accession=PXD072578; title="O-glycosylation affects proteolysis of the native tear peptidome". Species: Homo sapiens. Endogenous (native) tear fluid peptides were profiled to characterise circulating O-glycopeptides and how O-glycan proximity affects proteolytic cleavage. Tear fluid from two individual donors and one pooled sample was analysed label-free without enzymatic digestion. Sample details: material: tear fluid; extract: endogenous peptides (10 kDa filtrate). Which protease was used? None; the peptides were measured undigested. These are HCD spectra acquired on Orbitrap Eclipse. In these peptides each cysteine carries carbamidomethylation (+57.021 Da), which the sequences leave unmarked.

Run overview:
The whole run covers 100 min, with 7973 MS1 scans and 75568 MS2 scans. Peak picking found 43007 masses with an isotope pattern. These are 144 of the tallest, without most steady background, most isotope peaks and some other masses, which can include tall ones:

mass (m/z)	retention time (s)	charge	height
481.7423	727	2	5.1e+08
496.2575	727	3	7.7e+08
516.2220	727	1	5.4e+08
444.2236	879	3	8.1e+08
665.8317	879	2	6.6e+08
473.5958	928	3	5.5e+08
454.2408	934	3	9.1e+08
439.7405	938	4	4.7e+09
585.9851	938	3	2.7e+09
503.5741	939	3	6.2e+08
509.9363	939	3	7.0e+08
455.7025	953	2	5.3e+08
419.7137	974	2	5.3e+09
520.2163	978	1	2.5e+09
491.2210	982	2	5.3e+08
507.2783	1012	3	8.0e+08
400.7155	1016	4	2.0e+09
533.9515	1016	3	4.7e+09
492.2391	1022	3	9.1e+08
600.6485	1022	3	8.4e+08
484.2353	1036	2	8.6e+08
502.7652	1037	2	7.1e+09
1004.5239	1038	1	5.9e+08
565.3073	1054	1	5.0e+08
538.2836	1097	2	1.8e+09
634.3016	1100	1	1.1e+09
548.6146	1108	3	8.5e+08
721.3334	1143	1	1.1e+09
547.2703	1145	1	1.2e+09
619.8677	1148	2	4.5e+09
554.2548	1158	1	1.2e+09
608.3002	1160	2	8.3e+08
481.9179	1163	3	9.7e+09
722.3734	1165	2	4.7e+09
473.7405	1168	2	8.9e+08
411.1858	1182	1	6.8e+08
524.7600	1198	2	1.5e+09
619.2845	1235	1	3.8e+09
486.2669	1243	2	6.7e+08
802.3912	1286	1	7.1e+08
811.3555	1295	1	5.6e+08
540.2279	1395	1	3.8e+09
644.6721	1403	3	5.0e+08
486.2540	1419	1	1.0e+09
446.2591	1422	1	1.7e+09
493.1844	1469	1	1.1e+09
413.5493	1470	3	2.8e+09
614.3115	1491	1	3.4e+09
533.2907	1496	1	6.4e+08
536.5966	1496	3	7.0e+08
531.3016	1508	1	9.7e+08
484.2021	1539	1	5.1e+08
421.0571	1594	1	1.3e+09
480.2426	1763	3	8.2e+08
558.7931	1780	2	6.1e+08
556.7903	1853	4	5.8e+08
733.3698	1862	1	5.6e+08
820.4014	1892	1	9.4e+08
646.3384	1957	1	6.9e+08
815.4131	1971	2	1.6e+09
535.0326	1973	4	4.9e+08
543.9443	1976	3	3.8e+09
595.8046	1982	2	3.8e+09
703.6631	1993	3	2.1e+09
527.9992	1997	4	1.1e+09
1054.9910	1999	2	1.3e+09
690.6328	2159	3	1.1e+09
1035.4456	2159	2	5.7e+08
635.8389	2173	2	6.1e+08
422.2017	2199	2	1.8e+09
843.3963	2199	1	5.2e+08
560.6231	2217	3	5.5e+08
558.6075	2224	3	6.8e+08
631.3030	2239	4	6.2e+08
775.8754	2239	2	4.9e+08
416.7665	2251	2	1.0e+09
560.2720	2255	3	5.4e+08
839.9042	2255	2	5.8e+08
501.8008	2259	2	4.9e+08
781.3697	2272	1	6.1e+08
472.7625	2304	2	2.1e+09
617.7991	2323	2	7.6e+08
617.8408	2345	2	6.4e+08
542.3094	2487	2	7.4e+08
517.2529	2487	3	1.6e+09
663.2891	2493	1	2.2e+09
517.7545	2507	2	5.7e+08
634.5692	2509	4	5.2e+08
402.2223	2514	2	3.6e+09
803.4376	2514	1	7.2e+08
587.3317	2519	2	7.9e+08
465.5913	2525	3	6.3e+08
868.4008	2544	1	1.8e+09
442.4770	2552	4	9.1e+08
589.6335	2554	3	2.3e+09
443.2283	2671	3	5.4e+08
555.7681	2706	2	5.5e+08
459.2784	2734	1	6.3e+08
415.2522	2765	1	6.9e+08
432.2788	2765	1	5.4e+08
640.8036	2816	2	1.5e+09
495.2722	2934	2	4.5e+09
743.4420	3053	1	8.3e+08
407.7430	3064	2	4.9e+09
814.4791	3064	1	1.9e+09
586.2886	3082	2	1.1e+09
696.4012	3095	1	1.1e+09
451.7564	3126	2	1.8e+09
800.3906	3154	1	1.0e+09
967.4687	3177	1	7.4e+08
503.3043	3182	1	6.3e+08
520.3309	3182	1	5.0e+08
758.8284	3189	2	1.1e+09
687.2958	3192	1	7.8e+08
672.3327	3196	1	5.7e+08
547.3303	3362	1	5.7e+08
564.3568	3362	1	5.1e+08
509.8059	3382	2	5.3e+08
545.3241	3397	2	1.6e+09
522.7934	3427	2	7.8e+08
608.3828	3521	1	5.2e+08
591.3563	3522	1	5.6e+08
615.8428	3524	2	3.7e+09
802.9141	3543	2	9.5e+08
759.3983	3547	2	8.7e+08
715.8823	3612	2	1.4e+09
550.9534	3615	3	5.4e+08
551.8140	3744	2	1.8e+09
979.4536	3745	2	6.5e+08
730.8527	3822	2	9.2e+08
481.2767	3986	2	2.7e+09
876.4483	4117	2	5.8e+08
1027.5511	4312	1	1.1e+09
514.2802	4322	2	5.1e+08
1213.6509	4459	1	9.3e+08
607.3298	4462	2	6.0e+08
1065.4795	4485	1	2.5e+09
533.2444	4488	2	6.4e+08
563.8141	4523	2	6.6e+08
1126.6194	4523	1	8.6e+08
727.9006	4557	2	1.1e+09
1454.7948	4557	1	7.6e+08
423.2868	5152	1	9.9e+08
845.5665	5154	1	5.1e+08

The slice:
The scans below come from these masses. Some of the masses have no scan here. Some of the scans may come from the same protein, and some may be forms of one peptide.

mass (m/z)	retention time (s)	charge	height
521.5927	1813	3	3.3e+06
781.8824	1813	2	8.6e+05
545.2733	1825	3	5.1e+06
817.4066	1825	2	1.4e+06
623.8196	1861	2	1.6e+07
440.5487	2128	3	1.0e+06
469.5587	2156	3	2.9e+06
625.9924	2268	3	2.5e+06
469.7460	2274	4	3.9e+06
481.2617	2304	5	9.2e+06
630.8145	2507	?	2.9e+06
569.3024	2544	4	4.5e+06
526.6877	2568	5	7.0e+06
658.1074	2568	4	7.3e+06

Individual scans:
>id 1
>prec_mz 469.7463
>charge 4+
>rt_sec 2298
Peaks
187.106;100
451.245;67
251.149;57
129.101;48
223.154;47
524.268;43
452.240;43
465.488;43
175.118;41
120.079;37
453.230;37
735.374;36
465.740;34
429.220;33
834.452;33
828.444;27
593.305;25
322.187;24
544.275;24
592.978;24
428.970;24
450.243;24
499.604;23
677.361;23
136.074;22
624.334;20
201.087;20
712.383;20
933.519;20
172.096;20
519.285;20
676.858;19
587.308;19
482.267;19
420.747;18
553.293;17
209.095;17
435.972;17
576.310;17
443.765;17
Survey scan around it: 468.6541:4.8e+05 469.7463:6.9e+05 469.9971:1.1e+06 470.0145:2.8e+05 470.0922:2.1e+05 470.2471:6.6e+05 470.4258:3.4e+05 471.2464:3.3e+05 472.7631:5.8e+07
Labelled peaks: 834.452 y7; 933.519 y8 +V; 676.858 y12^2+; 712.383 y13^2+ +A; 251.149 b2 +HL; 322.187 b3 +A; 453.230 b4 +M; 524.268 b5 +A; 735.374 b7 +PN; 544.275 b15^3+; 223.154 a2; 465.488 precursor-NH3^4+; 465.740 precursor-NH3^4+ M+1; 677.361 y12^2+ M+1
Top candidate: HLAMAPNHAVVSRMDKV [99%]
Protein: Lactotransferrin (LTF, P02788)

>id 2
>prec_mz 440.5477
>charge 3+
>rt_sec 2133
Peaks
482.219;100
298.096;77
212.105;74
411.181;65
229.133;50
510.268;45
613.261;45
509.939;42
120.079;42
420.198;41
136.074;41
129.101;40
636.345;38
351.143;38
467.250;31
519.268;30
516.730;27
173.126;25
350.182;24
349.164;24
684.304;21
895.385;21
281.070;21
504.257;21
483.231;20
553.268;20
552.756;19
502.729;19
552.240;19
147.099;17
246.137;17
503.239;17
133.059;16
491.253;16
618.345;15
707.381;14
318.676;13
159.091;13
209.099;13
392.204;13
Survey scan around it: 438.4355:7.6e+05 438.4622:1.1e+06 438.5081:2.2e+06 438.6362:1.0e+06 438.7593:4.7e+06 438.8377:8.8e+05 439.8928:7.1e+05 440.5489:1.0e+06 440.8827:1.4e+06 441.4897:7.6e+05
Labelled peaks: 636.345 y6; 318.676 y6^2+; 707.381 y7 +A; 298.096 b2 +CH; 411.181 b3 +L; 482.219 b4 +A; 613.261 b5 +M; 684.304 b6 +A; 895.385 b8 +PN; 516.730 b9^2+ +H; 552.240 b10^2+ +A; 349.164 internal-PNH; 420.198 internal-APNH; 519.268 internal-PNHAV
Top candidate: CHLAMAPNHAVV [99%]
Protein: Lactotransferrin (LTF, P02788)

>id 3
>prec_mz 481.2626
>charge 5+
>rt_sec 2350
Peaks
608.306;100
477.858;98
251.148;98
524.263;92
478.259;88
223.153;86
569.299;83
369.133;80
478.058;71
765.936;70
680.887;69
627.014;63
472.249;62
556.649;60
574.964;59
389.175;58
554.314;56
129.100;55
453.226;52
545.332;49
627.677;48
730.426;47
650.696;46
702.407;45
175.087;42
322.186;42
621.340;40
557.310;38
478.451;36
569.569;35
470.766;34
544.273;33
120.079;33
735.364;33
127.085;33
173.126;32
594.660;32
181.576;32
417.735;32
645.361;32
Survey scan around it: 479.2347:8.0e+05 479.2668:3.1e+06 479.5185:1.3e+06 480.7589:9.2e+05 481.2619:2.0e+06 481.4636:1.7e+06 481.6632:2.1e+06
Relative to scan 1, the neutral mass is about 526.32 Da heavier. The peaks in common include scan 1's b2, b3, b4, b5, b7 and b15^3+.
Labelled peaks: 545.332 y4; 680.887 y11^2+; 730.426 y12^2+ +V; 765.936 y13^2+ +A; 556.649 y14^3+ +H; 594.660 y15^3+ +N; 627.014 y16^3+ +P; 650.696 y17^3+ +A; 251.148 b2 +HL; 322.186 b3 +A; 453.226 b4 +M; 524.263 b5 +A; 735.364 b7 +PN; 544.273 b15^3+; 129.100 y1-H2O; 223.153 a2; 477.858 precursor-NH3^5+; 478.058 precursor-NH3^5+ M+1; 478.259 precursor-NH3^5+ M+2
Top candidate: HLAMAPNHAVVSRMDKVERLK [99%]
Protein: Lactotransferrin (LTF, P02788)

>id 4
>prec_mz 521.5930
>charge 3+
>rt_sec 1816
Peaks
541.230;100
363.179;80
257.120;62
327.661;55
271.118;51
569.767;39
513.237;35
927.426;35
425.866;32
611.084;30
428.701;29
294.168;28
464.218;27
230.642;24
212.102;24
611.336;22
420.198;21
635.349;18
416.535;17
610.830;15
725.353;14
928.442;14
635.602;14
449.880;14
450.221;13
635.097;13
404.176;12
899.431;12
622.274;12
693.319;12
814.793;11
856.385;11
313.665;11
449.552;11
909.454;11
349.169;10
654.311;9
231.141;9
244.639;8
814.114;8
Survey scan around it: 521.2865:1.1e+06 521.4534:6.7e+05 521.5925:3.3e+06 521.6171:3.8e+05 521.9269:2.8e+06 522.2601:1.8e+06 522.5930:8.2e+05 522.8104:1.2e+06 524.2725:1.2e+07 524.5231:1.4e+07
Compared with scan 2, this peptide measures about 243.14 Da heavier. Shifted by that mass: that scan's b2 to 541.230 (b4 here), b3 to 654.311 (b5 here), b4 to 725.353 (b6 here), b5 to 856.385 (b7 here), b6 to 927.426 (b8 here).
Labelled peaks: 909.454 y9; 404.176 b3 +RSC; 541.230 b4 +H; 271.118 b4^2+; 654.311 b5 +L; 327.661 b5^2+; 725.353 b6 +A; 363.179 b6^2+; 856.385 b7 +M; 428.701 b7^2+; 927.426 b8 +A; 464.218 b8^2+; 569.767 b10^2+ +PN; 513.237 a4; 899.431 a8; 212.102 internal-PN; 420.198 internal-APNH
Top candidate: RSCHLAMAPNHAVV [99%]
Protein: Lactotransferrin (LTF, P02788)

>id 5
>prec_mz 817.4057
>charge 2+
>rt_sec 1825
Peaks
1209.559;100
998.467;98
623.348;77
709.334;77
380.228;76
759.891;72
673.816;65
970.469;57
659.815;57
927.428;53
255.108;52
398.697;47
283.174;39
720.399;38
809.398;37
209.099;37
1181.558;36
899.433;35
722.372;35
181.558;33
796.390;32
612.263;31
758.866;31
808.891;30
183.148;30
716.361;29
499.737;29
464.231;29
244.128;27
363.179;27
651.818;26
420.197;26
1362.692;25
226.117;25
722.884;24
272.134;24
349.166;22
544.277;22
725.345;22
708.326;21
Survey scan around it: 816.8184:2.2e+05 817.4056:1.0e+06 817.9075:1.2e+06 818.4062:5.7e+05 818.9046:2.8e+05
Relative to scan 4, this peptide measures about 71.04 Da heavier. Moved by the same mass, divided by the ion's charge: scan 4's b4 to 612.263 (b5 here), b5 to 725.345 (b6 here), b6 to 796.390 (b7 here), b6^2+ to 398.697 (b7^2+ here), b7 to 927.428 (b8 here).
Labelled peaks: 612.263 b5; 725.345 b6 +L; 796.390 b7 +A; 398.697 b7^2+; 927.428 b8 +M; 998.467 b9 +A; 499.737 b9^2+; 1209.559 b11 +PN; 673.816 b12^2+ +H; 709.334 b13^2+ +A; 758.866 b14^2+ +V; 708.326 b6-NH3; 899.433 a8; 970.469 a9; 1181.558 a11; 808.891 precursor-NH3^2+; 420.197 internal-APNH; 809.398 precursor-NH3^2+ M+1
Top candidate: ARSCHLAMAPNHAVV [99%]
Protein: Lactotransferrin (LTF, P02788)

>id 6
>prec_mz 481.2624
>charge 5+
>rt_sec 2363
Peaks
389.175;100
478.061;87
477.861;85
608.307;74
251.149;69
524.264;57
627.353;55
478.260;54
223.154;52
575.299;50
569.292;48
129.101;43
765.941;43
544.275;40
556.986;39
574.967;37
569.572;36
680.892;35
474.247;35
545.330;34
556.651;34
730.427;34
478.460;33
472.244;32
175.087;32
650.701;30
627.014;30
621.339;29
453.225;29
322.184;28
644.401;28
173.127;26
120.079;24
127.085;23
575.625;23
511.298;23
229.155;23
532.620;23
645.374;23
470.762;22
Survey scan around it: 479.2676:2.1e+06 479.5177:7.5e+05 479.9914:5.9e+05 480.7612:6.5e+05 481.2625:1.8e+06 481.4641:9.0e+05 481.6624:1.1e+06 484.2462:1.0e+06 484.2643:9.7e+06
Same precursor as scan 3 and at about the same time. The peaks in common include scan 3's b15^3+, y4, y11^2+, y12^2+, y13^2+, y14^3+, y16^3+ and y17^3+.
Labelled peaks: 545.330 y4; 644.401 y5 +V; 680.892 y11^2+; 730.427 y12^2+ +V; 765.941 y13^2+ +A; 556.651 y14^3+ +H; 627.014 y16^3+ +PN; 650.701 y17^3+ +A; 251.149 b2 +HL; 322.184 b3 +A; 453.225 b4 +M; 524.264 b5 +A; 544.275 b15^3+; 129.101 y1-H2O; 223.154 a2; 477.861 precursor-NH3^5+; 474.247 internal-VSRM; 478.061 precursor-NH3^5+ M+1; 478.260 precursor-NH3^5+ M+2; 478.460 precursor-NH3^5+ M+3; 556.986 y14^3+ M+1; 627.353 y16^3+ M+1
Top candidate: HLAMAPNHAVVSRMDKVERLK [99%]
Protein: Lactotransferrin (LTF, P02788)

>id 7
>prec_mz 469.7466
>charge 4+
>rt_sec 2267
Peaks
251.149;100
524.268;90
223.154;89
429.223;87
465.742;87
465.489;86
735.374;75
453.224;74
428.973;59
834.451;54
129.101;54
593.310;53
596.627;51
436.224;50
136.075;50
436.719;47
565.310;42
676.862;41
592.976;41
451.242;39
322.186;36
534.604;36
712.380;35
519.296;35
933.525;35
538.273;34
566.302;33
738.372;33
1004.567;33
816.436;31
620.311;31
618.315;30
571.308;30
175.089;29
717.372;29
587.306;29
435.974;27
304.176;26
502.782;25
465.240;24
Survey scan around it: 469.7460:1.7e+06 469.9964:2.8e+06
The same precursor as scan 1. Shared peaks include that scan's b3, b4, b5, b7, y7, y8, y12^2+ and y13^2+.
Labelled peaks: 834.451 y7; 933.525 y8 +V; 1004.567 y9 +A; 502.782 y9^2+; 676.862 y12^2+ +PNH; 712.380 y13^2+ +A; 251.149 b2 +HL; 322.186 b3 +A; 453.224 b4 +M; 524.268 b5 +A; 735.374 b7 +PN; 436.719 b8^2+ +H; 571.308 b11^2+ +AVV; 717.372 y6-H2O; 816.436 y7-H2O; 304.176 b3-H2O; 223.154 a2; 465.240 precursor-H2O^4+; 465.489 precursor-NH3^4+; 465.742 precursor-NH3^4+ M+1
Top candidate: HLAMAPNHAVVSRMDKV [99%]
Protein: Lactotransferrin (LTF, P02788)

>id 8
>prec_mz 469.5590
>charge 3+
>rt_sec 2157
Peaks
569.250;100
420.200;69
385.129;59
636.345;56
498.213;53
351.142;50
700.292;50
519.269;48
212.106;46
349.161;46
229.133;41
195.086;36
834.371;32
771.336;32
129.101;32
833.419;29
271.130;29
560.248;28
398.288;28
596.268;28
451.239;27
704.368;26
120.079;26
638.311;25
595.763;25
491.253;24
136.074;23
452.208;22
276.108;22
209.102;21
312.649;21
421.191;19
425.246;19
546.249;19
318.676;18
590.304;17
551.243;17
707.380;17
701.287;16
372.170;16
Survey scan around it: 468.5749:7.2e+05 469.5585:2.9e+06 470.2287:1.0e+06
Against scan 2, the neutral mass is about 87.03 Da heavier. Shared peaks include that scan's y6, y6^2+ and y7. Moved by the same mass, divided by the ion's charge: scan 2's b2 to 385.129 (b3 here), b3 to 498.213 (b4 here), b4 to 569.250 (b5 here), b5 to 700.292 (b6 here), b9^2+ to 560.248 (b10^2+ here).
Labelled peaks: 425.246 y4; 636.345 y6 +PN; 318.676 y6^2+; 707.380 y7 +A; 385.129 b3 +SCH; 498.213 b4 +L; 569.250 b5 +A; 700.292 b6 +M; 560.248 b10^2+; 595.763 b11^2+ +A; 551.243 b5-H2O; 349.161 internal-PNH; 420.200 internal-APNH; 519.269 internal-PNHAV; 596.268 b11^2+ M+1
Top candidate: SCHLAMAPNHAVV [99%]
Protein: Lactotransferrin (LTF, P02788)

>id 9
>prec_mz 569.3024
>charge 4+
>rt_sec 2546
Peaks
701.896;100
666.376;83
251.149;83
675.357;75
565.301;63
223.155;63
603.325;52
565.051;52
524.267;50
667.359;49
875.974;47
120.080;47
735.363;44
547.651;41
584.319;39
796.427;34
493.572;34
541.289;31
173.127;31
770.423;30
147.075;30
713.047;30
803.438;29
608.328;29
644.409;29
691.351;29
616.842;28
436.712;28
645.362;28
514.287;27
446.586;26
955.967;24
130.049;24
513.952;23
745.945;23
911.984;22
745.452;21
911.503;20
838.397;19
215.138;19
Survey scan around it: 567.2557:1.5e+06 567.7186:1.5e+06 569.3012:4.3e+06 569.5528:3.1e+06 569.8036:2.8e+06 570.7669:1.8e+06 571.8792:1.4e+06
Against scan 6, this peptide measures about 128.10 Da lighter. Recurring here: that scan's b2 and b5. Moved by the same mass, divided by the ion's charge: scan 6's y11^2+ to 616.842 (y10^2+ here), y12^2+ to 666.376 (y11^2+ here), y13^2+ to 701.896 (y12^2+ here), y14^3+ to 513.952 (y13^3+ here), y16^3+ to 584.319 (y15^3+ here).
Labelled peaks: 644.409 y5; 616.842 y10^2+; 666.376 y11^2+ +V; 701.896 y12^2+ +A; 770.423 y13^2+ +H; 513.952 y13^3+; 875.974 y15^2+ +PN; 584.319 y15^3+; 911.503 y16^2+ +A; 675.357 y18^3+ +AM; 713.047 y19^3+ +L; 251.149 b2 +HL; 524.267 b5 +AMA; 735.363 b7 +PN; 436.712 b8^2+ +H; 608.328 y10-NH3^2+; 223.155 a2; 565.051 precursor-NH3^4+; 514.287 y13^3+ M+1; 565.301 precursor-NH3^4+ M+1
Top candidate: HLAMAPNHAVVSRMDKVERL [90%]
Protein: Lactotransferrin (LTF, P02788)

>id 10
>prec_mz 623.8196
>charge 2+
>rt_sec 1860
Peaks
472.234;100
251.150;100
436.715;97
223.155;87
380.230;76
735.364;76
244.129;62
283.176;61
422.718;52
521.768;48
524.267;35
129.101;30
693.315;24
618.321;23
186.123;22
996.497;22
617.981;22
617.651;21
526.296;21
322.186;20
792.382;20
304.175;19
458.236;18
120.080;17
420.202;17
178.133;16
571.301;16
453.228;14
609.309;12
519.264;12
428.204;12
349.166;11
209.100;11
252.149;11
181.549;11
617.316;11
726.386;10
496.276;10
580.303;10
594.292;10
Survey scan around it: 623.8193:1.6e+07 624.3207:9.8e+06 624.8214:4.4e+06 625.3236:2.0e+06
Compared with scan 1, this peptide measures about 629.33 Da lighter. Shared peaks include scan 1's b2, b3, b4, b5 and b7.
Labelled peaks: 996.497 y10; 251.150 b2 +HL; 322.186 b3 +A; 453.228 b4 +M; 524.267 b5 +A; 735.364 b7 +PN; 436.715 b8^2+ +H; 472.234 b9^2+ +A; 521.768 b10^2+ +V; 571.301 b11^2+ +V; 304.175 b3-H2O; 428.204 b8-NH3^2+; 223.155 a2; 496.276 a5; 349.166 internal-PNH; 420.202 internal-APNH
Top candidate: HLAMAPNHAVVS [99%]
Protein: Lactotransferrin (LTF, P02788)

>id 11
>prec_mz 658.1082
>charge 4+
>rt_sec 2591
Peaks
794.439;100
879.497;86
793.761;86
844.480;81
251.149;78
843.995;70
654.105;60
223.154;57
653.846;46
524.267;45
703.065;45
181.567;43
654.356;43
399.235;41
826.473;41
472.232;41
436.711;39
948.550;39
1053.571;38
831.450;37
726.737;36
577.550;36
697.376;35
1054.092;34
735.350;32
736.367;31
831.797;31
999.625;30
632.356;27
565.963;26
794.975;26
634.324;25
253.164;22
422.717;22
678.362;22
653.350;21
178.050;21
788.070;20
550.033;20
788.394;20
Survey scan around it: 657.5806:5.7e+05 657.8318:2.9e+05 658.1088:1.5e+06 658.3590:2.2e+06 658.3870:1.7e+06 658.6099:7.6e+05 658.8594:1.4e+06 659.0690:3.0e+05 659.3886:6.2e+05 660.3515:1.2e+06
Against scan 3, the neutral mass is about 227.13 Da heavier. Recurring here: scan 3's b2, b5 and b7. Shifted by that mass, divided by the ion's charge: that scan's y11^2+ to 794.439 (y13^2+ here), y12^2+ to 843.995 (y14^2+ here), y13^2+ to 879.497 (y15^2+ here), y14^3+ to 632.356 (y16^3+ here).
Labelled peaks: 999.625 y8; 794.439 y13^2+; 843.995 y14^2+ +V; 879.497 y15^2+ +A; 632.356 y16^3+ +H; 1053.571 y18^2+ +PN; 793.761 y21^3+ +AMA; 831.450 y22^3+ +L; 251.149 b2 +HL; 524.267 b5 +AMA; 735.350 b7 +PN; 436.711 b8^2+ +H; 472.232 b9^2+ +A; 223.154 a2; 653.846 precursor-NH3^4+; 399.235 internal-ERL
Top candidate: HLAMAPNHAVVSRMDKVERLKQV [90%]
Protein: Lactotransferrin (LTF, P02788)

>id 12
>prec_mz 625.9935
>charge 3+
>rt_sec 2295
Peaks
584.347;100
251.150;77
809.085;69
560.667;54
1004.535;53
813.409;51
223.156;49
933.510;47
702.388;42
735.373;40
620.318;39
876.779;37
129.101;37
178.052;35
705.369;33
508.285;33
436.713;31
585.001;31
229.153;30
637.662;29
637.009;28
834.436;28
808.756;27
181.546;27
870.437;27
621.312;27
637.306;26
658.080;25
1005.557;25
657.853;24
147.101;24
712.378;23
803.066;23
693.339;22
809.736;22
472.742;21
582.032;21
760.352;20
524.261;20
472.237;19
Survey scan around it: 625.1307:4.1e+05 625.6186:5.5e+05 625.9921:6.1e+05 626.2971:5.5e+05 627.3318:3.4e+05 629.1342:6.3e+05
Same neutral mass as scan 7, at another charge and at about the same time. Recurring here: scan 7's b2, b5, b7, b8^2+, y7, y8 and y13^2+.
Labelled peaks: 834.436 y7; 933.510 y8 +V; 712.378 y13^2+; 813.409 y15^2+ +AM; 251.150 b2 +HL; 524.261 b5 +AMA; 621.312 b6 +P; 735.373 b7 +N; 436.713 b8^2+ +H; 472.237 b9^2+ +A; 229.153 y2-NH3; 223.156 a2; 620.318 precursor-NH3^3+; 472.742 b9^2+ M+1
Top candidate: HLAMAPNHAVVSRMDKV [99%]
Protein: Lactotransferrin (LTF, P02788)

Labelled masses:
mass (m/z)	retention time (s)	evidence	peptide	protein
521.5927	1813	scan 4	RSCHLAMAPNHAVV	LTF
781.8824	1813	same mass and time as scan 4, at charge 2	RSCHLAMAPNHAVV	LTF
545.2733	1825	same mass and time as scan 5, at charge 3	ARSCHLAMAPNHAVV	LTF
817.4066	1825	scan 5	ARSCHLAMAPNHAVV	LTF
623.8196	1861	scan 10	HLAMAPNHAVVS	LTF
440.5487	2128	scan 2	CHLAMAPNHAVV	LTF
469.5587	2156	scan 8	SCHLAMAPNHAVV	LTF
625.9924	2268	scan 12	HLAMAPNHAVVSRMDKV	LTF
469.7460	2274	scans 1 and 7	HLAMAPNHAVVSRMDKV	LTF
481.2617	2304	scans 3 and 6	HLAMAPNHAVVSRMDKVERLK	LTF
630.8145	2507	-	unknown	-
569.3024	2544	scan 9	HLAMAPNHAVVSRMDKVERL	LTF
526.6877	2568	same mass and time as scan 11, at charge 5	HLAMAPNHAVVSRMDKVERLKQV	LTF
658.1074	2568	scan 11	HLAMAPNHAVVSRMDKVERLKQV	LTF

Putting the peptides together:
- Scans 1, 2, 3, 4, 5, 6, 7, 8, 9, 10, 11 and 12: 9 peptides of Lactotransferrin (LTF, P02788). These scans cover residues 605-631 of its 710 residues.